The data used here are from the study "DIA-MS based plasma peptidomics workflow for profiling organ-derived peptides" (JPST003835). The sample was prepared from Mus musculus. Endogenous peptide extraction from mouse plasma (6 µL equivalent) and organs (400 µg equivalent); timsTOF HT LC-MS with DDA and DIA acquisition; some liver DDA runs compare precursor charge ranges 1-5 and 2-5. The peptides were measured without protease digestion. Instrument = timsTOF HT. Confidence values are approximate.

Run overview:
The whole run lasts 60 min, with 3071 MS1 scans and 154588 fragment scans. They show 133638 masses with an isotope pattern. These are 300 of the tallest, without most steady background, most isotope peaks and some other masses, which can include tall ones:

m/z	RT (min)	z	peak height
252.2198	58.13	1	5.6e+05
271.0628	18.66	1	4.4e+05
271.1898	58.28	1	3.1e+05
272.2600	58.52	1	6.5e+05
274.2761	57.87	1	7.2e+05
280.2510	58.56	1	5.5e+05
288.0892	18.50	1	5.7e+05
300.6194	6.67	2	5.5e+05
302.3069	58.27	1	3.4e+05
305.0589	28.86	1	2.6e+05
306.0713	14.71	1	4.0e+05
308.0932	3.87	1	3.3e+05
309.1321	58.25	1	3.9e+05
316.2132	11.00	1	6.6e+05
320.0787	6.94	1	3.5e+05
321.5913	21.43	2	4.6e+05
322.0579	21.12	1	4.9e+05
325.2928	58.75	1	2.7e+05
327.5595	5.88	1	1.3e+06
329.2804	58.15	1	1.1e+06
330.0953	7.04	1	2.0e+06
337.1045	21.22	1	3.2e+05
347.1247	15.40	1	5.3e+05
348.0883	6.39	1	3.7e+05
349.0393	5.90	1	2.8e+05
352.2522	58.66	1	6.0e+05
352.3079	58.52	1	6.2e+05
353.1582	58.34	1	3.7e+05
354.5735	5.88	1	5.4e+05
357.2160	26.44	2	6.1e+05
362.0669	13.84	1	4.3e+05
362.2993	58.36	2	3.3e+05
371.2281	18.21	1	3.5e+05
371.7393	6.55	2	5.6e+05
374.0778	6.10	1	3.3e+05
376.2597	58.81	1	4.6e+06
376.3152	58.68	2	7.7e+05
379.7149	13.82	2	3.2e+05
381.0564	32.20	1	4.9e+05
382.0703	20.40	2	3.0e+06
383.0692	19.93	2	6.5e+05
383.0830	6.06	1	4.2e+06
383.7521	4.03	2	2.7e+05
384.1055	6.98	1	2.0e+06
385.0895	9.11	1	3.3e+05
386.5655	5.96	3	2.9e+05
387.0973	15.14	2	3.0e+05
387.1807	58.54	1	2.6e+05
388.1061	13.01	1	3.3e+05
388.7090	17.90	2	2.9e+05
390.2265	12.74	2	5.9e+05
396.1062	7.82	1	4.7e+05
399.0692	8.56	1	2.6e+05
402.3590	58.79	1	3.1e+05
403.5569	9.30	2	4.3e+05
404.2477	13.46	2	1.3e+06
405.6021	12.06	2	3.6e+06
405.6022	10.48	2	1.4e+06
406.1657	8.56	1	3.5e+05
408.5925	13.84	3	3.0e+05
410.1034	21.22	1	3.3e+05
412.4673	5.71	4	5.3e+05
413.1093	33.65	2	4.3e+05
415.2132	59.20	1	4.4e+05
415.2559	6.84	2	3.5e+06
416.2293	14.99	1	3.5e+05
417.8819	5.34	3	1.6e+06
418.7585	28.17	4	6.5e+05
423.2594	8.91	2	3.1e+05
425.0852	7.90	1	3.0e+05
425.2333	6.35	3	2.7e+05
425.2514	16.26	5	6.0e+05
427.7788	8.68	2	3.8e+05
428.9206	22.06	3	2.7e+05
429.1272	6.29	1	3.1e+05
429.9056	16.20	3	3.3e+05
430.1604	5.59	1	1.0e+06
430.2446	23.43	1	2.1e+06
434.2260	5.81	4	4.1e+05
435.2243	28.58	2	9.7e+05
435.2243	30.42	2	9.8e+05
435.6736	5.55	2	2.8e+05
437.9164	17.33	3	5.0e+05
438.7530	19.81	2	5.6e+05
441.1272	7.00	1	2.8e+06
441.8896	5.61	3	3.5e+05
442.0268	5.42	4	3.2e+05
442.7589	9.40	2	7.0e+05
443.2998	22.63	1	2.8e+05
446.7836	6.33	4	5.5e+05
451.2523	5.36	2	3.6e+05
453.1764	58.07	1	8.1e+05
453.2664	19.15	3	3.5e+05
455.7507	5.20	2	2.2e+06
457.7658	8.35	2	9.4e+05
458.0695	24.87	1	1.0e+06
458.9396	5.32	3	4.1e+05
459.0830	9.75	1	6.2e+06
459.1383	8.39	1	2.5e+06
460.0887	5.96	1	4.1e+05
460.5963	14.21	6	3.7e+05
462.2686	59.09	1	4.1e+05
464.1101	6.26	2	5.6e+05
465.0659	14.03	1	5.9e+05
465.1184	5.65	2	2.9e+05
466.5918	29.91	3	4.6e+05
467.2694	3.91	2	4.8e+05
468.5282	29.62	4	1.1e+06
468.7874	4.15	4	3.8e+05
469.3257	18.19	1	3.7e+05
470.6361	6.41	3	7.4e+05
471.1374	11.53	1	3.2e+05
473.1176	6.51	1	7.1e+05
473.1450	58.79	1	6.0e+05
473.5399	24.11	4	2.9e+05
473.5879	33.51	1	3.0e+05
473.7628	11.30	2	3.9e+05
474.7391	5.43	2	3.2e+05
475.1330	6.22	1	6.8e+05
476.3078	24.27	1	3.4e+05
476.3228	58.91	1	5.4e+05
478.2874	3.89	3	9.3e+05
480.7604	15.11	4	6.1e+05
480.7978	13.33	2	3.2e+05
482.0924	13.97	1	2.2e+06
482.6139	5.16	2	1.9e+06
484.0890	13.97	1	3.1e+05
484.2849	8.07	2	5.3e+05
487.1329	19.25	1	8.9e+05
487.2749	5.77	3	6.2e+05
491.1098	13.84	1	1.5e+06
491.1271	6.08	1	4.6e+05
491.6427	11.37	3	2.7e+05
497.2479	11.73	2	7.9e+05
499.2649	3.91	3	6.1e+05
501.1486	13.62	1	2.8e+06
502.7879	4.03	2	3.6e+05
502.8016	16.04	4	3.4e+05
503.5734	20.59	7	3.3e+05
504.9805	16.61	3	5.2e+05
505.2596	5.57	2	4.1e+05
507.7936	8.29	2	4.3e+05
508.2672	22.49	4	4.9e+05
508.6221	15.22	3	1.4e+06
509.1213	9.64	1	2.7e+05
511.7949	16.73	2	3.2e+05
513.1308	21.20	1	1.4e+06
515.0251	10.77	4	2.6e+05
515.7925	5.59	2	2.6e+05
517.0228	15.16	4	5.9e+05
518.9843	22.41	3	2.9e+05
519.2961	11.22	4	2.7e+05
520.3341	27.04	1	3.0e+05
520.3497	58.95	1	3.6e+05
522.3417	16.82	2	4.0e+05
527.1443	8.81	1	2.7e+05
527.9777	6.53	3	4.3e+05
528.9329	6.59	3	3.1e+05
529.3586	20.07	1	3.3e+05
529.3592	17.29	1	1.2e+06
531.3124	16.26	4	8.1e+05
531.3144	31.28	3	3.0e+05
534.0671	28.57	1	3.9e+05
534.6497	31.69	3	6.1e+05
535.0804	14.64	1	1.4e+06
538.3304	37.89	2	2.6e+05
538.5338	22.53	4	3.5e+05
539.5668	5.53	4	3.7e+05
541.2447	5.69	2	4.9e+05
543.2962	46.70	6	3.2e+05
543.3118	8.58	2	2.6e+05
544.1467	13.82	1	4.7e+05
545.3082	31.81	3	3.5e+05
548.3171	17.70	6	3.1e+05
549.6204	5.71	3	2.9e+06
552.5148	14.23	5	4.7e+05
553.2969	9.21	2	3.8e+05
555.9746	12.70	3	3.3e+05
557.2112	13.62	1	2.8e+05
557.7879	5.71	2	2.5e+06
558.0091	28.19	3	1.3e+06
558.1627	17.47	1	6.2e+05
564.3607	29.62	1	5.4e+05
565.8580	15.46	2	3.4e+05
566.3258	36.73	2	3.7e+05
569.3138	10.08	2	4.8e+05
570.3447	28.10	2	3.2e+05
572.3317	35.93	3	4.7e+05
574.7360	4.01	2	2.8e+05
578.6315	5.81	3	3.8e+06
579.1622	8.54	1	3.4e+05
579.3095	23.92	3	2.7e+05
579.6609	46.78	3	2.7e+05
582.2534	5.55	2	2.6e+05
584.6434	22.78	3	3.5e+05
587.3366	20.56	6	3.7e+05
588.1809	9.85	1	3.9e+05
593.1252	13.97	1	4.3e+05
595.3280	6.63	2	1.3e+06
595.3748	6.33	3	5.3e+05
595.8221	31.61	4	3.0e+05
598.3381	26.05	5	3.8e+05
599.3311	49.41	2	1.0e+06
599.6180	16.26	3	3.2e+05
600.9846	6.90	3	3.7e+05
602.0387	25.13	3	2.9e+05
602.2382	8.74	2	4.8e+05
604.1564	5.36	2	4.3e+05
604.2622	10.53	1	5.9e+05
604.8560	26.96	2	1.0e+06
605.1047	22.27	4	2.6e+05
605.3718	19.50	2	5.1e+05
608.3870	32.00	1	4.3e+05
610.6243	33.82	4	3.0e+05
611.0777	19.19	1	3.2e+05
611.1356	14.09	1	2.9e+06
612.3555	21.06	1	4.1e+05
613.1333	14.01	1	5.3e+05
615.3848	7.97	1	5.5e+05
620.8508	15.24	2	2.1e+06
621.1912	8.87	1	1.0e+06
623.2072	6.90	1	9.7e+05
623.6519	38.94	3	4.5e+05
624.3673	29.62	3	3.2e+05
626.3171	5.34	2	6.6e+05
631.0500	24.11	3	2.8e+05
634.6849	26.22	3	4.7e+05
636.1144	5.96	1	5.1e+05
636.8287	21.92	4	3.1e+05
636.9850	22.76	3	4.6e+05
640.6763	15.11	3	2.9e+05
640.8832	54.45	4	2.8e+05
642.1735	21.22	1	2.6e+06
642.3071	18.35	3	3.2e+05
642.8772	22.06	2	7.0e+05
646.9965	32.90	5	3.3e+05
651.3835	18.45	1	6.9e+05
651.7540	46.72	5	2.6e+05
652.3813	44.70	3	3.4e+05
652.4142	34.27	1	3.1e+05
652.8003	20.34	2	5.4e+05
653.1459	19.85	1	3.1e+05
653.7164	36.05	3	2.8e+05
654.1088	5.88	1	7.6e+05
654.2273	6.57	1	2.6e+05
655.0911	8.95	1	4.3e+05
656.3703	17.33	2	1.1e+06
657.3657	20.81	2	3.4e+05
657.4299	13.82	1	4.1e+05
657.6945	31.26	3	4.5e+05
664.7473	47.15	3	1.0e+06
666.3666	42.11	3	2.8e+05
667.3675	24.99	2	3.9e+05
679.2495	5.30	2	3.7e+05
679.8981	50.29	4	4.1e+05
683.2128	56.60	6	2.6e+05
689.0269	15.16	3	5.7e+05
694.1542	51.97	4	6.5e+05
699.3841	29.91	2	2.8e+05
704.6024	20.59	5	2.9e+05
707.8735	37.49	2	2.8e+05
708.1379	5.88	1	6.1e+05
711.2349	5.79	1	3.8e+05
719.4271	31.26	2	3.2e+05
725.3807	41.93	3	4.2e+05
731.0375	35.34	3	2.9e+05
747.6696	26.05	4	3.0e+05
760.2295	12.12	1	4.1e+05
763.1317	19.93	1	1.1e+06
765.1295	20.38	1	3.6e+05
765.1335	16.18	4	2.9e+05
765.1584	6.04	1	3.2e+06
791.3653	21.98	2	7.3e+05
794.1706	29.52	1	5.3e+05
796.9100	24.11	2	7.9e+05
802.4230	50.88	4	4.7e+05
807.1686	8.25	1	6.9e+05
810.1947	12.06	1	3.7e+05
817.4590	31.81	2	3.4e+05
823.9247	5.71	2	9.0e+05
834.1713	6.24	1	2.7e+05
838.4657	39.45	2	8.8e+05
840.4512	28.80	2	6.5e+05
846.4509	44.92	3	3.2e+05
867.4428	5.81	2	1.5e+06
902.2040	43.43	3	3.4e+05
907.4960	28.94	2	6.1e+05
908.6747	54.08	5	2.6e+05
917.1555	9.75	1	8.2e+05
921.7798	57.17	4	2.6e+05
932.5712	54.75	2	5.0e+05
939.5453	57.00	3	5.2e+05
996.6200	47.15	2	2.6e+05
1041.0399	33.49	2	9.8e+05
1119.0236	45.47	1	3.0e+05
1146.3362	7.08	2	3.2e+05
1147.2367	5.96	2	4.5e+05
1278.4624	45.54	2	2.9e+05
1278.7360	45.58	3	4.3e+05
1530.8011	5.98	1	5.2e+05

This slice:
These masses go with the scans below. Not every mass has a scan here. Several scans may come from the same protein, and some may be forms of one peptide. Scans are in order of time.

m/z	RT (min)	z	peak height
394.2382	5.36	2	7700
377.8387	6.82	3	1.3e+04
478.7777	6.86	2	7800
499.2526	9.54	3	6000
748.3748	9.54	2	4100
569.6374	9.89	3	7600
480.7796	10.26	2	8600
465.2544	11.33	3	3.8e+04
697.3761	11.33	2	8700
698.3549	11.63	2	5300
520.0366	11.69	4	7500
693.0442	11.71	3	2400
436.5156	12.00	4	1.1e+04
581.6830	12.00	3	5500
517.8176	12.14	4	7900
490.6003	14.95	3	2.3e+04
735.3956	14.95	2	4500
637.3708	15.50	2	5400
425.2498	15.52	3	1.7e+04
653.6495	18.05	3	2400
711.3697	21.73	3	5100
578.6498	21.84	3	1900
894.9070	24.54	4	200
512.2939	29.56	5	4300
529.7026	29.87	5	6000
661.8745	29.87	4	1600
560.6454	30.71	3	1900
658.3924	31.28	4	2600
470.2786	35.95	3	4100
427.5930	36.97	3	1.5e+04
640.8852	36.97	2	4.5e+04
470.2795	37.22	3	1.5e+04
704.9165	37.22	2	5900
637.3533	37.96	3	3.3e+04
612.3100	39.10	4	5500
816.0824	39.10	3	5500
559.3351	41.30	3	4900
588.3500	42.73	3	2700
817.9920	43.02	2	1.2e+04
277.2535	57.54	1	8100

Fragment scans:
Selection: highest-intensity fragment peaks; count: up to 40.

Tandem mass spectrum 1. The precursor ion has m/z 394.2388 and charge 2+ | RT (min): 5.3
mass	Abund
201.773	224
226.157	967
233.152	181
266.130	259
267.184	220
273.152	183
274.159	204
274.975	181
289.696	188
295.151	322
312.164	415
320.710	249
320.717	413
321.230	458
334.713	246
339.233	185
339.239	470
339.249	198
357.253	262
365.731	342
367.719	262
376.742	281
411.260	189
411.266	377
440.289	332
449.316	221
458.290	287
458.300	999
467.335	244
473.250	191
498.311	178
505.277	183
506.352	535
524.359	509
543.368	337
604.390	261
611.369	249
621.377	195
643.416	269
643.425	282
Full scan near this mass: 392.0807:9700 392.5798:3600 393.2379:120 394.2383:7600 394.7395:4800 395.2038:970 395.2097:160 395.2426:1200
Match: GSGKPKLT, probability 0.99
From: Tricarboxylate transport protein, mitochondrial (Slc25a1, Q8JZU2)
Interpreted peaks: y2 233.152, b4-H2O 312.164, b7++ 334.713, y7++ 365.731, y4-H2O 440.289, y4 458.300, internal KPKL 467.335, y6 643.416

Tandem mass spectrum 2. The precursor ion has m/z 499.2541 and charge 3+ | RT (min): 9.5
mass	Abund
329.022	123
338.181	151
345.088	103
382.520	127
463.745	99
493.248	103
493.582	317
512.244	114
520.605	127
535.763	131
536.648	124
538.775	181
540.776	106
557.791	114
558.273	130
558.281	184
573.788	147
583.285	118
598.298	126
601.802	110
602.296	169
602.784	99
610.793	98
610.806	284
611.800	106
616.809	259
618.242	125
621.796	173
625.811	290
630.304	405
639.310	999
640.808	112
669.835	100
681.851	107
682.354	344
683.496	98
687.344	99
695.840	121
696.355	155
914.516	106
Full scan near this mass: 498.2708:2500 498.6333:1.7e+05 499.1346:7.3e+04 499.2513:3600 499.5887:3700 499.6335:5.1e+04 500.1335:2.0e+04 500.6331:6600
Match: SIHTKTTSGYSGGLS, probability 0.90
From: Keratin, type II cytoskeletal 8 (Krt8, P11679) (or a close relative)
Interpreted peaks: b3 338.181, p-H2O+++ 493.248, p-NH3+++ 493.582, b10++ 538.775, b12-H2O++ 601.802, b12-NH3++ 602.296, b12++ 610.793, b13-H2O++ 630.304, b13++ 639.310, b14-NH3++ 687.344, b14++ 695.840, y14-NH3++ 696.355

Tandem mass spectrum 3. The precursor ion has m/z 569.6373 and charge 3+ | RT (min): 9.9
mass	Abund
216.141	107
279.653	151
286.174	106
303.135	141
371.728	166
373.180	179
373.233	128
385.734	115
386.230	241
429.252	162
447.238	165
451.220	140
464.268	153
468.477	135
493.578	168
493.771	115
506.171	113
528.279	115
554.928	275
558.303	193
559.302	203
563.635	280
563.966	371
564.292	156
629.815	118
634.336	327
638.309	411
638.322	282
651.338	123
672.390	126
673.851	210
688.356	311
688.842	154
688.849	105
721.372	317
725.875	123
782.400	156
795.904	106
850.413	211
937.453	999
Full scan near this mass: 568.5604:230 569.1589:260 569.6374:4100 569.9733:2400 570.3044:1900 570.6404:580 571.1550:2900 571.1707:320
Match: TRDGKLVSESSDVVSK, probability 0.90
From: Keratin, type II cytoskeletal 8 (Krt8, P11679) (or a close relative)
Interpreted peaks: b5++ 279.653, internal VVS 286.174, b3 373.180, b7++ 385.734, b8++ 429.252, b9++ 493.771, b10-H2O++ 528.279, b5 558.303, p-H2O+++ 563.635, p-NH3+++ 563.966, y6 634.336, b12++ 638.309, y7 721.372, y8 850.413, y9 937.453

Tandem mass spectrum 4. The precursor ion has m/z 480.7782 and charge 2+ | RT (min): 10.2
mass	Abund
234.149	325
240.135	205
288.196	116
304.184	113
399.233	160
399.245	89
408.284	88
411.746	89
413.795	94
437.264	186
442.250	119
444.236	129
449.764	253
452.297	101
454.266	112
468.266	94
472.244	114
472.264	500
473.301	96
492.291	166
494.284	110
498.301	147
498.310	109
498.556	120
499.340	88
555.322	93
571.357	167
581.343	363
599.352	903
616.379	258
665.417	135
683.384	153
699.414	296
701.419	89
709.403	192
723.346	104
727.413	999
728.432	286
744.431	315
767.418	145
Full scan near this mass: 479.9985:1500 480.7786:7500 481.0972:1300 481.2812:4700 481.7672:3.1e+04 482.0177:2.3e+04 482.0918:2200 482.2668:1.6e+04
Match: (+42.01)-SIRVTQKS, probability 0.95
From: Keratin, type II cytoskeletal 8 (Krt8, P11679) (or a close relative)
Interpreted peaks: y2 234.149, b3 399.233, p-NH3++ 472.264, b4 498.301, a5 571.357, b5-H2O 581.343, b5 599.352, a6 699.414, b6-H2O 709.403, b6 727.413

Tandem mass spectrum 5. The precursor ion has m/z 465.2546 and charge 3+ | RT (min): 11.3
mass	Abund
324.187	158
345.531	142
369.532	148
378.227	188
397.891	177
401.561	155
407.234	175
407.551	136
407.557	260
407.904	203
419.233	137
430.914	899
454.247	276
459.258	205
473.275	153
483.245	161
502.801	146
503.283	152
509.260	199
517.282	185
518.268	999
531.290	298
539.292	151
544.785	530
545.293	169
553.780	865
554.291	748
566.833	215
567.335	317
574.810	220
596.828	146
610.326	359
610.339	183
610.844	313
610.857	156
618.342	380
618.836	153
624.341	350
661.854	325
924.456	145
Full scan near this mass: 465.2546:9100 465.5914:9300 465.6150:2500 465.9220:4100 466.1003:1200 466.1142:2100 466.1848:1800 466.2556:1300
Match: ASKARDDYKALVG, probability 0.99
From: Ras GTPase-activating-like protein IQGAP2 (Iqgap2, Q3UQ44)
Interpreted peaks: p-H2O+++ 459.258, b9-H2O++ 509.260, b9++ 518.268, b10-H2O++ 544.785, y10-H2O++ 545.293, b10++ 553.780, y10++ 554.291, b11++ 610.326, y11++ 618.342, y12++ 661.854

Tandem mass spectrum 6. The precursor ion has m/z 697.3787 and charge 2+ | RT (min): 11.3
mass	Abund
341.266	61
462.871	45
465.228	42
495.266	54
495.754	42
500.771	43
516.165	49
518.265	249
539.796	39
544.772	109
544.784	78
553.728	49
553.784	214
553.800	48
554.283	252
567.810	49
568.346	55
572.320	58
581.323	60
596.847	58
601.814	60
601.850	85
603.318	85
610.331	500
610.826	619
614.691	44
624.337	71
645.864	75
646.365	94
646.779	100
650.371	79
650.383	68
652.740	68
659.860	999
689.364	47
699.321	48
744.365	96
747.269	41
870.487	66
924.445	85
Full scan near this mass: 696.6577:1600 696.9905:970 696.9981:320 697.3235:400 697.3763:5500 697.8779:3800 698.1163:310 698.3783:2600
Same neutral mass as scan 5, at another charge and at about the same time. The peaks in common include scan 5's b9++, b10++ and b11++.
Match: ASKARDDYKALVG, probability 0.99
From: Ras GTPase-activating-like protein IQGAP2 (Iqgap2, Q3UQ44)
Interpreted peaks: b9++ 518.265, b10++ 553.784, b10++ isotope 554.283, b11-NH3++ 601.814, b11++ 610.331, y6 650.383, b12++ 659.860, b7 744.365

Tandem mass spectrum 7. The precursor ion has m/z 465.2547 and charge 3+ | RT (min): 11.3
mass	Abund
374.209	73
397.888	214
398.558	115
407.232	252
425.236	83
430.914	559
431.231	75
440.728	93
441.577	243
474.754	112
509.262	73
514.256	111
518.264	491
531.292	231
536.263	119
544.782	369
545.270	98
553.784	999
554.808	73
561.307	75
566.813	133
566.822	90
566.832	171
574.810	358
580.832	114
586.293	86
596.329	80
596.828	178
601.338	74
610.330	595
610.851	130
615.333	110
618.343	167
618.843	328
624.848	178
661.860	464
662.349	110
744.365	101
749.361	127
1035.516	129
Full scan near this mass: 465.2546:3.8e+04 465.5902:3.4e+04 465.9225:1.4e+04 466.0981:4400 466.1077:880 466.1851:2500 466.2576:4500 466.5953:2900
Same precursor as scan 5 and at about the same time. Shared peaks include scan 5's b9++, b10++, b11++, y11++ and y12++.
Match: ASKARDDYKALVG, probability 0.99
From: Ras GTPase-activating-like protein IQGAP2 (Iqgap2, Q3UQ44)
Interpreted peaks: y7-H2O++ 374.209, y8++ 440.728, y12+++ 441.577, b9-H2O++ 509.262, b9++ 518.264, b10-H2O++ 544.782, b10-NH3++ 545.270, b10++ 553.784, b11++ 610.330, y11++ 618.343, y12++ 661.860, b7 744.365, b9 1035.516

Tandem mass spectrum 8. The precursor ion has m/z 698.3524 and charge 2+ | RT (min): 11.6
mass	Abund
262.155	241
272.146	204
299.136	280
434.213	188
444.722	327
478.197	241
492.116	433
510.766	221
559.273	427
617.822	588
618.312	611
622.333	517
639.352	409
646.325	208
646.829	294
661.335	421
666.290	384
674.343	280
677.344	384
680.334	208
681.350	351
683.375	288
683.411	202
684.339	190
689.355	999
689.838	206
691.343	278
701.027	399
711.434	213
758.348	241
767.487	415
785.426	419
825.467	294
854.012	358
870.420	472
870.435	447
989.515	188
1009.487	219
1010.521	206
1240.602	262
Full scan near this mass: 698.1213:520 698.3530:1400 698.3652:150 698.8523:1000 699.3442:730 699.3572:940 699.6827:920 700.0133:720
Match: SGPGARISSSSFSR, probability 0.90
From: Keratin, type II cytoskeletal 8 (Krt8, P11679) (or a close relative)
Interpreted peaks: y2 262.155, b4 299.136, b12-NH3++ 559.273, y12-NH3++ 617.822, b7-NH3 622.333, b7 639.352, y13-NH3++ 646.325, y13-NH3++ isotope 646.829, p-H2O++ 689.355, p-NH3++ 689.838, y8 870.435, y9-NH3 1009.487

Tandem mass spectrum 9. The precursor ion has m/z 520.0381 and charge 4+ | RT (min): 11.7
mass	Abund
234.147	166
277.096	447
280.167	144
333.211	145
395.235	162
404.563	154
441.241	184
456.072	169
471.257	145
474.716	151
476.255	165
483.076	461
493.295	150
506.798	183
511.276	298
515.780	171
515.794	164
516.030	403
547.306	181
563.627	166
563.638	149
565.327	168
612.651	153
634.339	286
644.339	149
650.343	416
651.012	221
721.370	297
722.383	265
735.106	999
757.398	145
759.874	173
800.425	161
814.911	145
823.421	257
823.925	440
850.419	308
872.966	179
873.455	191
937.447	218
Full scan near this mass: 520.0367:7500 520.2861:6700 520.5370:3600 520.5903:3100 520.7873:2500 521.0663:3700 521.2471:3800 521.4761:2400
Against scan 3, the neutral mass is about 370.23 Da heavier. Recurring here: scan 3's y6, y7, y8 and y9. Shifted by that mass, divided by the ion's charge: that scan's b12++ to 823.421 (b15++ here).
Match: KIETRDGKLVSESSDVVSK, probability 0.99
From: Keratin, type II cytoskeletal 8 (Krt8, P11679) (or a close relative)
Interpreted peaks: y2 234.147, y3 333.211, p-NH3++++ 515.780, p-NH3++++ isotope 516.030, y5 547.306, y17+++ 612.651, y6 634.339, b18+++ 644.339, y18+++ 650.343, y7 721.370, b13++ 722.383, b14-NH3++ 757.398, b7 800.425, b15-NH3++ 814.911, b15++ 823.421, b15++ isotope 823.925, y8 850.419, b16++ 872.966, y9 937.447

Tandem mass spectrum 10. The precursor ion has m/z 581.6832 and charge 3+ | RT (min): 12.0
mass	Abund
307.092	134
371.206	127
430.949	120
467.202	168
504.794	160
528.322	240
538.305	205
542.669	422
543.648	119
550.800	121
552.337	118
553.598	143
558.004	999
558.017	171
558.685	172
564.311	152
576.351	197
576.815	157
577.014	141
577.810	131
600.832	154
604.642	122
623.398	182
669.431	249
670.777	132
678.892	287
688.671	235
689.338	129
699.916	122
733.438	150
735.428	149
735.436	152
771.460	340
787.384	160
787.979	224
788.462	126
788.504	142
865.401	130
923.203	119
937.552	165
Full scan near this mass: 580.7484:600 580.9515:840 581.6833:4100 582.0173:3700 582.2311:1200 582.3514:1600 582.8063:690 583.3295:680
Match: APGSGKPKLTHPGKAILA, probability 0.90
From: Tricarboxylate transport protein, mitochondrial (Slc25a1, Q8JZU2)
Interpreted peaks: y17+++ 558.004, b12-NH3++ 577.810, y12++ 623.398, y7 669.431, b14++ 678.892, y16++ 787.979, b10 937.552

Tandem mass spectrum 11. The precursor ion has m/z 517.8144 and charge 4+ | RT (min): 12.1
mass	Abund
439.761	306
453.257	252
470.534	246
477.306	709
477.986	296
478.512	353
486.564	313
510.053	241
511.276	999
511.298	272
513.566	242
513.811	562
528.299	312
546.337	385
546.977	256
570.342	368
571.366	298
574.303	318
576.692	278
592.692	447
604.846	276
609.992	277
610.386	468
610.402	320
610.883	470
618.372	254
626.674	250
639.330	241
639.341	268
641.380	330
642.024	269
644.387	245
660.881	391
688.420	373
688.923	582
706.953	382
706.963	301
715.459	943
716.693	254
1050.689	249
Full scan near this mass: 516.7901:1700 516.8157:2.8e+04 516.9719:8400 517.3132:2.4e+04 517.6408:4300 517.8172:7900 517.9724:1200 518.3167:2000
Match: WRPAQPLKNRKIKASFK, probability 0.90
From: Carbonic anhydrase 2 (Ca2, P00920)
Interpreted peaks: internal RPAQ 453.257, y12+++ 477.306, b4 511.276, p-NH3++++ 513.566, y9++ 546.337, y10++ 610.386, y10++ isotope 610.883, b5 639.341, b16+++ 641.380, b11++ 688.420, b11++ isotope 688.923, y12-NH3++ 706.953, y12++ 715.459

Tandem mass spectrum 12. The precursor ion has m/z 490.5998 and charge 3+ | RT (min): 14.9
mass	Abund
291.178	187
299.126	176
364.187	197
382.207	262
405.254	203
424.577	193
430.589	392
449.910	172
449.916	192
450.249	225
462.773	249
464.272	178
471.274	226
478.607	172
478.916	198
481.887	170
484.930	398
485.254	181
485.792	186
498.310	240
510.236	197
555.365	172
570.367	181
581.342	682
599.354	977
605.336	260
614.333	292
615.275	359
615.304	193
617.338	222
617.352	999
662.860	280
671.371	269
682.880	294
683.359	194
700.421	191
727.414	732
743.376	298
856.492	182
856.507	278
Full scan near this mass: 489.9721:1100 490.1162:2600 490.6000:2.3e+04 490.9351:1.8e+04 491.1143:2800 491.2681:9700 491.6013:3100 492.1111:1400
Compared with scan 4, the neutral mass is about 509.24 Da heavier. Shared peaks include scan 4's b4, b5 and b6. Moved by the same mass: scan 4's y2 to 743.376 (y6 here).
Match: (+42.01)-SIRVTQKSYKMS, probability 0.99
From: Keratin, type II cytoskeletal 8 (Krt8, P11679) (or a close relative)
Interpreted peaks: b5-H2O++ 291.178, b3-NH3 382.207, b8-H2O++ 462.773, p-NH3+++ 484.930, b4 498.310, y4-H2O 510.236, b5-H2O 581.342, b5 599.354, y10-H2O++ 605.336, y10++ 614.333, y5 615.275, b10++ 617.352, b11++ 682.880, b6 727.414, y6 743.376

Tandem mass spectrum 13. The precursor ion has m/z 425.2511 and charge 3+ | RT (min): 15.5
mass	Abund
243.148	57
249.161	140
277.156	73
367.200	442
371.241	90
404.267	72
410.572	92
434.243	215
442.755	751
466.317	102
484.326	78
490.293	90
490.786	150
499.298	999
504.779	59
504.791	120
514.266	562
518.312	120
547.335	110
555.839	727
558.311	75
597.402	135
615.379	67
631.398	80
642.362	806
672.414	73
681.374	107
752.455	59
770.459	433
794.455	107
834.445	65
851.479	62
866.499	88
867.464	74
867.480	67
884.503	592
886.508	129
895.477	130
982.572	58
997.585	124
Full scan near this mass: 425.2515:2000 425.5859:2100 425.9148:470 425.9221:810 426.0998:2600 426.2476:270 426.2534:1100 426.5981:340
Match: YLLNKKFYGK, probability 0.99
From: Ras GTPase-activating-like protein IQGAP2 (Iqgap2, Q3UQ44)
Interpreted peaks: internal NK 243.148, a2 249.161, b2 277.156, y3 367.200, internal NKK 371.241, internal KKF 404.267, y7-NH3++ 434.243, y7++ 442.755, internal LNKK 484.326, y8-NH3++ 490.786, y8++ 499.298, y4 514.266, internal NKKF 518.312, y9++ 555.839, y5 642.362, y6 770.459, y7-NH3 867.480, y7 884.503, y8 997.585

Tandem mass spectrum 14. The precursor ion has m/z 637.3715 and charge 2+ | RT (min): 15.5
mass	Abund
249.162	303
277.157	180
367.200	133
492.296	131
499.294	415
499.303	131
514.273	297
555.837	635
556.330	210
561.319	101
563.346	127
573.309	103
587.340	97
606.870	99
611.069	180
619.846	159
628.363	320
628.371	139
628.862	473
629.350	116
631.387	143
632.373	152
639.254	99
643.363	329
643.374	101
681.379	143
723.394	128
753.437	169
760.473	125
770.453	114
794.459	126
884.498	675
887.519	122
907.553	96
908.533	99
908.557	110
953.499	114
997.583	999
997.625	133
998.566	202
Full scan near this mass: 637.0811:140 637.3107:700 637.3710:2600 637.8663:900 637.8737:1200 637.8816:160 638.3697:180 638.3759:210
Same neutral mass as scan 13, in a different charge state and at about the same time. Recurring here: that scan's b2, y3, y4, y6, y7, y8, y8++ and y9++.
Match: YLLNKKFYGK, probability 0.99
From: Ras GTPase-activating-like protein IQGAP2 (Iqgap2, Q3UQ44)
Interpreted peaks: a2 249.162, b2 277.157, y3 367.200, y8++ 499.294, y4 514.273, y9++ 555.837, p-H2O++ 628.363, p-NH3++ 628.862, b5 632.373, y6-NH3 753.437, b6 760.473, y6 770.453, y7 884.498, b7 907.553, b7 isotope 908.557, y8 997.583

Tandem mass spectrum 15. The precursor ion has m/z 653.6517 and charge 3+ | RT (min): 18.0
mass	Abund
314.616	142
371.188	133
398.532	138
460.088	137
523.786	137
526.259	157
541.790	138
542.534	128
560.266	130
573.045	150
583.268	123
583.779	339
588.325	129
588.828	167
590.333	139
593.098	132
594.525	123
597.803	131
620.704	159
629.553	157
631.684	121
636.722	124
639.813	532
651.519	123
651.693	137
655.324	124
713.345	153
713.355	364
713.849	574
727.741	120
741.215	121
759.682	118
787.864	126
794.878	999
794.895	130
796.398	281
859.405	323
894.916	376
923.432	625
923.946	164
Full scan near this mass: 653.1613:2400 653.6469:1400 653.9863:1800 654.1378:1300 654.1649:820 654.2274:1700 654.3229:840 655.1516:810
Match: LGAEYFLDSQNGDKKHH, probability 0.90
From: NADH dehydrogenase [ubiquinone] 1 beta subcomplex subunit 3 (Ndufb3, Q9CQZ6)
Interpreted peaks: b4 371.188, y10++ 583.268, y11++ 639.813, y12++ 713.345, y13++ 794.878, y14++ 859.405, y15++ 894.916, y16++ 923.432

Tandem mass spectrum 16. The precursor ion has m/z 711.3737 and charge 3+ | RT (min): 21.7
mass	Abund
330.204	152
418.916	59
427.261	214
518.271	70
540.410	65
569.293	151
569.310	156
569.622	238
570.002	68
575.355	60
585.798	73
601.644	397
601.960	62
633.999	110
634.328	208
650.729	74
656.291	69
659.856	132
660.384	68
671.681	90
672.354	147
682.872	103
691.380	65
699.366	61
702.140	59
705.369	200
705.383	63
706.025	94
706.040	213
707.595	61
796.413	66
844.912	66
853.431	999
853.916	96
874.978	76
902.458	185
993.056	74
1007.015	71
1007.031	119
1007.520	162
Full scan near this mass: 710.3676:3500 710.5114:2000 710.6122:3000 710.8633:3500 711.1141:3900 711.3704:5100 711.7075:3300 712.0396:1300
Match: ASKARDDYKALVGSENPPLT, probability 0.90
From: Ras GTPase-activating-like protein IQGAP2 (Iqgap2, Q3UQ44)
Interpreted peaks: y3 330.204, y4 427.261, b9++ 518.271, b12++ 659.856, p-H2O+++ 705.369, b15++ 796.413, b16-NH3++ 844.912, b16++ 853.431, b19++ 1007.031

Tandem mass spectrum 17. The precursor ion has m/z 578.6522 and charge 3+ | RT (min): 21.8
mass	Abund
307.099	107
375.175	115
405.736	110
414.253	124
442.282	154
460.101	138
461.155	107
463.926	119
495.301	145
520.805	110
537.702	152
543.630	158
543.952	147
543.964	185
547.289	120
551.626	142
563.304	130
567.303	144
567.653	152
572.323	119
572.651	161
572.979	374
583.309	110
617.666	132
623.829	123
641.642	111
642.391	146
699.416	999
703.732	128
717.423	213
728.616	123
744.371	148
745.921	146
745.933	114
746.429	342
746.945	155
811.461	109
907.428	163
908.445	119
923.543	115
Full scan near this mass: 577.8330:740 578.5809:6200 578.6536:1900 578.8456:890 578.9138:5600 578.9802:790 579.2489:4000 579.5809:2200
Match: NEGPKAFYKGTVPRLG, probability 0.90
From: Tricarboxylate transport protein, mitochondrial (Slc25a1, Q8JZU2)
Interpreted peaks: y8++ 414.253, y4 442.282, p-H2O+++ 572.651, p-NH3+++ 572.979, y6 642.391, y7 699.416, y13++ 717.423, b7 744.371, y14++ 745.933, b8 907.428

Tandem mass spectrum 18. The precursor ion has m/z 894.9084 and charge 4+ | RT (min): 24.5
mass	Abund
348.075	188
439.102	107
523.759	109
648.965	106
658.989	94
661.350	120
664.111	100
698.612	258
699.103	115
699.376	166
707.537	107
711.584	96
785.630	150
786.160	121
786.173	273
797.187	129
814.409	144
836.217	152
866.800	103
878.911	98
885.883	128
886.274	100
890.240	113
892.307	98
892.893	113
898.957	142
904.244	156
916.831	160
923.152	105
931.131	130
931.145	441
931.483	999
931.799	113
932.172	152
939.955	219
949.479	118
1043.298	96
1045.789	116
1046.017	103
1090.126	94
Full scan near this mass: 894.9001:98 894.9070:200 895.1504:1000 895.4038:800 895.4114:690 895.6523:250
Match: no reliable match

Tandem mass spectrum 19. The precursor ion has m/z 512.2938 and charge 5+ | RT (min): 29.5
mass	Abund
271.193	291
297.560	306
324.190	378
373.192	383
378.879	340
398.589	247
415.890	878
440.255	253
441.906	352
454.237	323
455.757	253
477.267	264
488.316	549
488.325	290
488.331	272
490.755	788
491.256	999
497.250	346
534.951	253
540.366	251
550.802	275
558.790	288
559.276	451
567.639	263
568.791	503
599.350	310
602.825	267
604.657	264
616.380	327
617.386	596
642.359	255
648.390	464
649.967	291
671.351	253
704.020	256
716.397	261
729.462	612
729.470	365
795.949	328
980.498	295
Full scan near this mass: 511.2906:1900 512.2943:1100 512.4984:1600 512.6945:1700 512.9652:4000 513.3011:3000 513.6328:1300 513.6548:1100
Match: RLRYFEDHKNEIVKIQSLLR, probability 0.90
From: Ras GTPase-activating-like protein IQGAP2 (Iqgap2, Q3UQ44)
Interpreted peaks: b8+++ 373.192, b9+++ 415.890, y4 488.316, b7++ 490.755, b8++ 559.276, b13+++ 567.639, y5-NH3 599.350, y5 616.380, y11-NH3++ 648.390, b10-H2O++ 671.351, y6 729.462, b7 980.498

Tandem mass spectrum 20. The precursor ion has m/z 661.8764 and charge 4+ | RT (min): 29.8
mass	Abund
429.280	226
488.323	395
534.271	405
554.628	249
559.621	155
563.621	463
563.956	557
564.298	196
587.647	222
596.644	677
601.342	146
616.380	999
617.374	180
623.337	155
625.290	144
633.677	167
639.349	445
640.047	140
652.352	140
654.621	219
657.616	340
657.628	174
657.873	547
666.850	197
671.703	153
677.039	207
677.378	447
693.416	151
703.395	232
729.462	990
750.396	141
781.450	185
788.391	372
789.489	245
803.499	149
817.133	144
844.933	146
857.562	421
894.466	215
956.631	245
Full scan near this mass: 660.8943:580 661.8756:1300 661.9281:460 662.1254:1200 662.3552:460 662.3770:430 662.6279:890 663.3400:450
Compared with scan 19, the neutral mass is about 87.04 Da heavier. The peaks in common include scan 19's y4, y5 and y6. Moved by the same mass, divided by the ion's charge: scan 19's b7++ to 534.271 (b8++ here), b13+++ to 596.644 (b14+++ here).
Match: SRLRYFEDHKNEIVKIQSLLR, probability 0.90
From: Ras GTPase-activating-like protein IQGAP2 (Iqgap2, Q3UQ44)
Interpreted peaks: y7++ 429.280, y4 488.323, b8++ 534.271, b13+++ 563.621, b13+++ isotope 563.956, b14+++ 596.644, y5 616.380, b15+++ 639.349, p-NH3++++ 657.616, p-NH3++++ isotope 657.873, b10++ 666.850, b16+++ 677.039, b16+++ isotope 677.378, y6 729.462, b12++ 788.391, y13++ 789.489, b13++ 844.933, y7 857.562, b14++ 894.466, y8 956.631

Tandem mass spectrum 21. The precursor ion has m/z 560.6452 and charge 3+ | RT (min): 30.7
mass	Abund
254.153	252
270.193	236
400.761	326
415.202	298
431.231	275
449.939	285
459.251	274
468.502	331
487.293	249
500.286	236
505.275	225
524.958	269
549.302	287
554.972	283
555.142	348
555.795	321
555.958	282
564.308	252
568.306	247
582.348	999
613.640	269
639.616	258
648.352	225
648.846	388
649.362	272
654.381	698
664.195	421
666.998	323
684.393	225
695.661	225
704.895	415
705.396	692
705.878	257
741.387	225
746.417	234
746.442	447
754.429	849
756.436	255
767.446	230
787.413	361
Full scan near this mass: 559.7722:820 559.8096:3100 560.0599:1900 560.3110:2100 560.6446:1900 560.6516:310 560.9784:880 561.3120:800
Match: ATVLKQGSNQAIRFF, probability 0.90
From: Tricarboxylate transport protein, mitochondrial (Slc25a1, Q8JZU2)
Interpreted peaks: b3-H2O 254.153, b10-H2O++ 505.275, p-NH3+++ 554.972, y4 582.348, y11++ 648.352, b13++ 684.393, y12++ 704.895, y12++ isotope 705.396, y13++ 754.429, b8-H2O 767.446

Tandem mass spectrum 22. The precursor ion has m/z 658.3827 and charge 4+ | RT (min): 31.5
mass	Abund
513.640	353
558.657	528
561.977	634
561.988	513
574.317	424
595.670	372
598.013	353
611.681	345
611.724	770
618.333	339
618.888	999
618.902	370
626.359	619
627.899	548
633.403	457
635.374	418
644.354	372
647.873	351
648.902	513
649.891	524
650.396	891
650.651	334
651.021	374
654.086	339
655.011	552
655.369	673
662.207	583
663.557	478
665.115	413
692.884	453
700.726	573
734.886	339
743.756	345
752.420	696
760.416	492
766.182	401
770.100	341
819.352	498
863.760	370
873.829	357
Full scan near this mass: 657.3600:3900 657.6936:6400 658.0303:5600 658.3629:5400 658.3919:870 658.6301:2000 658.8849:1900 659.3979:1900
Match: GVREIIREQGLKGTYQGLTATVLK, probability 0.60
From: Tricarboxylate transport protein, mitochondrial (Slc25a1, Q8JZU2), if the peptide is right
Interpreted peaks: b11++ 626.359, b6-H2O 650.396, b19+++ 700.726

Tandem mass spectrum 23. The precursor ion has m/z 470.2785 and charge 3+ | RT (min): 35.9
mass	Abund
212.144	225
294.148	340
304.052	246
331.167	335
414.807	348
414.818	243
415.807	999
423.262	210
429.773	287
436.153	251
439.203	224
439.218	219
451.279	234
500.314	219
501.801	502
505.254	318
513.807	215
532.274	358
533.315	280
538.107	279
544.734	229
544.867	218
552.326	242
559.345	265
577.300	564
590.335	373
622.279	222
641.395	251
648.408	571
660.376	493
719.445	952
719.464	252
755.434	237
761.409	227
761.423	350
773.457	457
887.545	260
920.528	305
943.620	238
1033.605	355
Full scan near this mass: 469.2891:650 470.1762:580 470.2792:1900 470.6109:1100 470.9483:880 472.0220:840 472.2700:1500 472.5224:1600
Match: TKPSYLAKLIFQ, probability 0.99
From: Ras GTPase-activating-like protein IQGAP2 (Iqgap2, Q3UQ44)
Interpreted peaks: y2 294.148, b9++ 501.801, internal PSYLA 532.274, b5 577.300, y10++ 590.335, y5 648.408, internal PSYLAK 660.376, y6 719.445, b7 761.423

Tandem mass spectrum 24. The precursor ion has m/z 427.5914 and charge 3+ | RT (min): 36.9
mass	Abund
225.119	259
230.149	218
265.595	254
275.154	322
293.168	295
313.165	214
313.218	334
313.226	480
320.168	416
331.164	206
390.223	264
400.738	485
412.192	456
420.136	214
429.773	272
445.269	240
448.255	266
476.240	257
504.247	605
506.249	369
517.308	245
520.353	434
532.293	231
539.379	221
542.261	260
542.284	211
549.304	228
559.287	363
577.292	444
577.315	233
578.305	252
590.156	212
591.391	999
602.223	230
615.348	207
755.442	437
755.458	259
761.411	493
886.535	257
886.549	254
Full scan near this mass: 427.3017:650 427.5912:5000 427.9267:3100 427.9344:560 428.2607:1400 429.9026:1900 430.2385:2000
Relative to scan 23, this peptide measures about 128.06 Da lighter. The peaks in common include scan 23's b5 and b7. Moved by the same mass: that scan's y5 to 520.353 (y4 here), y6 to 591.391 (y5 here).
Match: TKPSYLAKLIF, probability 0.99
From: Ras GTPase-activating-like protein IQGAP2 (Iqgap2, Q3UQ44)
Interpreted peaks: b2 230.149, internal LAK 313.226, b8++ 445.269, y9-H2O++ 517.308, y4 520.353, a5 549.304, b5-H2O 559.287, b5 577.292, y5 591.391, b7 761.411

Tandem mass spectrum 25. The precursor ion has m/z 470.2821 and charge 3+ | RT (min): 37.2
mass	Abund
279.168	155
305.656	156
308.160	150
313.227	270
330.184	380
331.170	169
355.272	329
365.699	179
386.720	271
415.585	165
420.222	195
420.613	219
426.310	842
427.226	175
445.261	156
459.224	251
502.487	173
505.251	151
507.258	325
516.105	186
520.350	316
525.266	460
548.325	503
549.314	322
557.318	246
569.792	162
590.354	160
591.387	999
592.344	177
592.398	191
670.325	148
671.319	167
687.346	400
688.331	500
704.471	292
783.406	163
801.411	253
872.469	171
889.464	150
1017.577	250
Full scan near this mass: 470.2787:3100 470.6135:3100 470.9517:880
Against scan 24, this peptide measures about 128.07 Da heavier. Recurring here: scan 24's y4 and y5. Moved by the same mass: that scan's b7 to 889.464 (b8 here).
Match: QTKPSYLAKLIF, probability 0.99
From: Ras GTPase-activating-like protein IQGAP2 (Iqgap2, Q3UQ44)
Interpreted peaks: y2 279.168, internal KLI 355.272, internal LAKL 426.310, y4 520.350, b5-NH3 525.266, b10-NH3++ 557.318, y10++ 590.354, y5 591.387, b6-H2O 687.346, b6-NH3 688.331, y6 704.471, b7-NH3 801.411, b8 889.464, b9 1017.577

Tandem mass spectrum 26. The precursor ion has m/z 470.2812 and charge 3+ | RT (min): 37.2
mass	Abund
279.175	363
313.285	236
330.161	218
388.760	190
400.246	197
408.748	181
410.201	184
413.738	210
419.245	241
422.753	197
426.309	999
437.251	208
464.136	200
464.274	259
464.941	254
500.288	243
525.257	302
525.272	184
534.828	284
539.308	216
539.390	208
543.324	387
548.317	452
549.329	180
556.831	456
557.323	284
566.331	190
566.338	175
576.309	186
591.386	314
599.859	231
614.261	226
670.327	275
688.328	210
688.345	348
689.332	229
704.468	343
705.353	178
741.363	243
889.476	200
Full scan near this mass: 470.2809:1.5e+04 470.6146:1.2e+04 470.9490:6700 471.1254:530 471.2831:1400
Same precursor as scan 25 and at about the same time. The peaks in common include scan 25's b8, y5 and y6.
Match: QTKPSYLAKLIF, probability 0.90
From: Ras GTPase-activating-like protein IQGAP2 (Iqgap2, Q3UQ44)
Interpreted peaks: internal LAKL 426.309, b4-H2O 437.251, p-H2O+++ 464.274, b9-H2O++ 500.288, b5-NH3 525.272, b10-H2O++ 556.831, b10-NH3++ 557.323, y5 591.386, b6-NH3 688.328, y6 704.468, b6 705.353, b8 889.476

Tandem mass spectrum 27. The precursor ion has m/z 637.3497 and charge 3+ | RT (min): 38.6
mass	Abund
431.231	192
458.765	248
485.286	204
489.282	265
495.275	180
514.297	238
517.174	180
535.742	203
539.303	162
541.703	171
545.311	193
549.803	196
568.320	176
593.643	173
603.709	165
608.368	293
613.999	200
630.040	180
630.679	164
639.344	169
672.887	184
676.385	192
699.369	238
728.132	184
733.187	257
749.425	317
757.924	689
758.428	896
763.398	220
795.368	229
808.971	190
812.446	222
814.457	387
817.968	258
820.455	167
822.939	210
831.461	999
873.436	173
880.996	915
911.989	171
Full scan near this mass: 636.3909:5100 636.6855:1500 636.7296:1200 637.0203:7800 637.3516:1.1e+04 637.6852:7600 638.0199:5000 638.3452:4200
Match: ATVLKQGSNQAIRFFVM, probability 0.90
From: Tricarboxylate transport protein, mitochondrial (Slc25a1, Q8JZU2)
Interpreted peaks: b11++ 549.803, y5 699.369, b14-NH3++ 749.425, b14++ 757.924, b14++ isotope 758.428, y13++ 763.398, y6 812.446, b15-NH3++ 822.939, b15++ 831.461, b16++ 880.996

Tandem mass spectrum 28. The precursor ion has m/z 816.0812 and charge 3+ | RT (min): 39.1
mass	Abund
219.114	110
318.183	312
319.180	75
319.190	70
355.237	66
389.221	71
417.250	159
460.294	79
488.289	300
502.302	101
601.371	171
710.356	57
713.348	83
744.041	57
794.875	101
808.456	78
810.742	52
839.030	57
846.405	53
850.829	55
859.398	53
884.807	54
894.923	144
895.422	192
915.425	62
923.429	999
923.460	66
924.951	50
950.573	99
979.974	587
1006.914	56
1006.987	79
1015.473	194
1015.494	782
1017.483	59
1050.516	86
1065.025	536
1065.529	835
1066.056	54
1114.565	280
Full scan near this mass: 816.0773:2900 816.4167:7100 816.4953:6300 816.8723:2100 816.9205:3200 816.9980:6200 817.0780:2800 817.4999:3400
Relative to scan 15, the neutral mass is about 487.29 Da heavier. Shared peaks include that scan's y12++, y13++, y14++, y15++ and y16++.
Match: AFVVALGAEYFLDSQNGDKKHH, probability 0.90
From: NADH dehydrogenase [ubiquinone] 1 beta subcomplex subunit 3 (Ndufb3, Q9CQZ6)
Interpreted peaks: b2 219.114, b3 318.183, b4 417.250, a5 460.294, b5 488.289, b6 601.371, y19+++ 710.356, y12++ 713.348, y13++ 794.875, y14++ 859.398, y15++ 894.923, y15++ isotope 895.422, y16++ 923.429, y17++ 979.974, y18-NH3++ 1006.987, y18++ 1015.494, y9 1050.516, y19++ 1065.025, y19++ isotope 1065.529, y20++ 1114.565

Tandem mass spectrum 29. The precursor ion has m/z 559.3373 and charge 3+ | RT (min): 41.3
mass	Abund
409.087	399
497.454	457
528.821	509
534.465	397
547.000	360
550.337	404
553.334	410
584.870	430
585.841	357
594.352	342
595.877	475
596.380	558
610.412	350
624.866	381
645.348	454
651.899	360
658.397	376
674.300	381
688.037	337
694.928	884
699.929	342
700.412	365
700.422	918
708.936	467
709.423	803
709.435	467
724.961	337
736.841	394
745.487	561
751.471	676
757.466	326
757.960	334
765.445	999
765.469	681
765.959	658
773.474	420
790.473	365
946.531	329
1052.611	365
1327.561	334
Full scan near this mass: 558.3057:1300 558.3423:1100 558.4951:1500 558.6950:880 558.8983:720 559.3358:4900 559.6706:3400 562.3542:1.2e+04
Match: RVQLLYKGFLPTLQ, probability 0.90
From: Peroxisomal acyl-coenzyme A oxidase 2 (Acox2, Q9QXD1)
Interpreted peaks: b9++ 553.334, b5 610.412, b11++ 658.397, b12-H2O++ 699.929, y6-H2O 700.412, b12++ 708.936, b12++ isotope 709.435, b13++ 765.469, b6 773.474

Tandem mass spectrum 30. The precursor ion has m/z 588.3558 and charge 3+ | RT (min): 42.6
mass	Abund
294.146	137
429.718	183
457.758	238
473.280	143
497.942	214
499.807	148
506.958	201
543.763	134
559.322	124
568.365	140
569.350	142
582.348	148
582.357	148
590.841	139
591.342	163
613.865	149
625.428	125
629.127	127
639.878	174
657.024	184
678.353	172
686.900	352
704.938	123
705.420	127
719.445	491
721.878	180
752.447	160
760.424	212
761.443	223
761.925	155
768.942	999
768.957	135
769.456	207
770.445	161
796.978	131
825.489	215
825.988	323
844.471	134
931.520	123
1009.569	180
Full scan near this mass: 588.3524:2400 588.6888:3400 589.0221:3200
Relative to scan 23, the neutral mass is about 354.23 Da heavier. Shared peaks include scan 23's y2 and y6. Shifted by that mass: scan 23's b5 to 931.520 (b8 here).
Match: LLQTKPSYLAKLIFQ, probability 0.90
From: Ras GTPase-activating-like protein IQGAP2 (Iqgap2, Q3UQ44)
Interpreted peaks: y2 294.146, b8-NH3++ 457.758, p-H2O+++ 582.348, b11-NH3++ 613.865, y6 719.445, y13-NH3++ 760.424, y13++ 768.942, y14++ 825.489, y14++ isotope 825.988, b8 931.520

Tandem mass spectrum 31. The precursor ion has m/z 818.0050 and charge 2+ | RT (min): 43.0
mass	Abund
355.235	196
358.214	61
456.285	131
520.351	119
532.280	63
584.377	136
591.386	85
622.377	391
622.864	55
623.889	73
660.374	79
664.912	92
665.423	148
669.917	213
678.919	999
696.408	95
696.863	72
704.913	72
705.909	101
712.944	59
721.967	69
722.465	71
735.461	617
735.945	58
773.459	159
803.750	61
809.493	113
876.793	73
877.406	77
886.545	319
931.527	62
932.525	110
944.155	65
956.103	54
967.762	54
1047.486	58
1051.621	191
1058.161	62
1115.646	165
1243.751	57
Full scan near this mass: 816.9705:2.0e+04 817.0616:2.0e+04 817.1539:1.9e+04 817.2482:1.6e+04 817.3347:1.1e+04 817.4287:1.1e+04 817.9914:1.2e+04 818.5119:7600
Against scan 30, the neutral mass is about 128.05 Da lighter. Shared peaks include scan 30's b8. Moved by the same mass, divided by the ion's charge: that scan's y6 to 591.386 (y5 here), y13++ to 704.913 (y12++ here).
Match: LLQTKPSYLAKLIF, probability 0.99
From: Ras GTPase-activating-like protein IQGAP2 (Iqgap2, Q3UQ44)
Interpreted peaks: b3 355.235, b4 456.285, y4 520.351, internal PSYLA 532.280, b5 584.377, y5 591.386, b11++ 622.377, internal PSYLAK 660.374, b12-H2O++ 669.917, b12++ 678.919, y12-NH3++ 696.408, y12++ 704.913, b13++ 735.461, p-NH3++ 809.493, b8 931.527, y9 1051.621, b10 1115.646, b11 1243.751

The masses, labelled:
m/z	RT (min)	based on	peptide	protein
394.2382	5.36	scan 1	GSGKPKLT	Slc25a1
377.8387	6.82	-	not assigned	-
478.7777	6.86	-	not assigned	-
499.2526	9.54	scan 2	SIHTKTTSGYSGGLS	Krt8 (or a close relative)
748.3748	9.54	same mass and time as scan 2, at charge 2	SIHTKTTSGYSGGLS	Krt8 (or a close relative)
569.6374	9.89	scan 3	TRDGKLVSESSDVVSK	Krt8 (or a close relative)
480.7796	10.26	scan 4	(+42.01)-SIRVTQKS	Krt8 (or a close relative)
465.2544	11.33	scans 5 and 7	ASKARDDYKALVG	Iqgap2
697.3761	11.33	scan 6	ASKARDDYKALVG	Iqgap2
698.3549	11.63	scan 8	SGPGARISSSSFSR	Krt8 (or a close relative)
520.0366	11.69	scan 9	KIETRDGKLVSESSDVVSK	Krt8 (or a close relative)
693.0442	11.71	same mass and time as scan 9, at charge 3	KIETRDGKLVSESSDVVSK	Krt8 (or a close relative)
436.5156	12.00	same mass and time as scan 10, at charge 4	APGSGKPKLTHPGKAILA	Slc25a1
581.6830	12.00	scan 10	APGSGKPKLTHPGKAILA	Slc25a1
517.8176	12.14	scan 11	WRPAQPLKNRKIKASFK	Ca2
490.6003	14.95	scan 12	(+42.01)-SIRVTQKSYKMS	Krt8 (or a close relative)
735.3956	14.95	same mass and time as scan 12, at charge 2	(+42.01)-SIRVTQKSYKMS	Krt8 (or a close relative)
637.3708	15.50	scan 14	YLLNKKFYGK	Iqgap2
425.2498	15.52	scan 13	YLLNKKFYGK	Iqgap2
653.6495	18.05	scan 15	LGAEYFLDSQNGDKKHH	Ndufb3
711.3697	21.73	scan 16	ASKARDDYKALVGSENPPLT	Iqgap2
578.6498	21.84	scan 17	NEGPKAFYKGTVPRLG	Slc25a1
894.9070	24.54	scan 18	not assigned	-
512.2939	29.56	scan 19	RLRYFEDHKNEIVKIQSLLR	Iqgap2
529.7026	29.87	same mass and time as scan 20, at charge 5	SRLRYFEDHKNEIVKIQSLLR	Iqgap2
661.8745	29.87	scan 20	SRLRYFEDHKNEIVKIQSLLR	Iqgap2
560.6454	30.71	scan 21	ATVLKQGSNQAIRFF	Slc25a1
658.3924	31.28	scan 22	GVREIIREQGLKGTYQGLTATVLK (uncertain)	Slc25a1, if the peptide is right
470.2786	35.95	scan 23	TKPSYLAKLIFQ	Iqgap2
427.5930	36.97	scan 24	TKPSYLAKLIF	Iqgap2
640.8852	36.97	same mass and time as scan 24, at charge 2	TKPSYLAKLIF	Iqgap2
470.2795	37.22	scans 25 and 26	QTKPSYLAKLIF	Iqgap2
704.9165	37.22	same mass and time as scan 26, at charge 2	QTKPSYLAKLIF	Iqgap2
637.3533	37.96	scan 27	ATVLKQGSNQAIRFFVM	Slc25a1
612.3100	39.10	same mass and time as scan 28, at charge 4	AFVVALGAEYFLDSQNGDKKHH	Ndufb3
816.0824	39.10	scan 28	AFVVALGAEYFLDSQNGDKKHH	Ndufb3
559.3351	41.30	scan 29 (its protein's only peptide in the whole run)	RVQLLYKGFLPTLQ	Acox2 (rests on one peptide)
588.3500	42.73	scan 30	LLQTKPSYLAKLIFQ	Iqgap2
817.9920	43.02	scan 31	LLQTKPSYLAKLIF	Iqgap2
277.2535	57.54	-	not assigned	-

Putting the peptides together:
- Scans 1, 10, 17, 21 and 27: 5 peptides of Tricarboxylate transport protein, mitochondrial (Slc25a1, Q8JZU2). These scans cover residues 14-31, 186-202 and 269-284 of its 311 residues. Scan 22 may belong here too.
- Scans 2, 3, 4, 8, 9 and 12: 6 peptides of Keratin, type II cytoskeletal 8 (Krt8, P11679). These scans cover residues 2-13, 27-40, 416-430 and 472-490 of its 490 residues.
- Scans 5, 6, 7, 13, 14, 16, 19, 20, 23, 24, 25, 26, 30 and 31: 10 peptides of Ras GTPase-activating-like protein IQGAP2 (Iqgap2, Q3UQ44). These scans cover residues 742-782, 891-905 and 1566-1575 of its 1575 residues.
- Scans 15 and 28: 2 peptides of NADH dehydrogenase [ubiquinone] 1 beta subcomplex subunit 3 (Ndufb3, Q9CQZ6). These scans cover residues 83-104 of its 104 residues.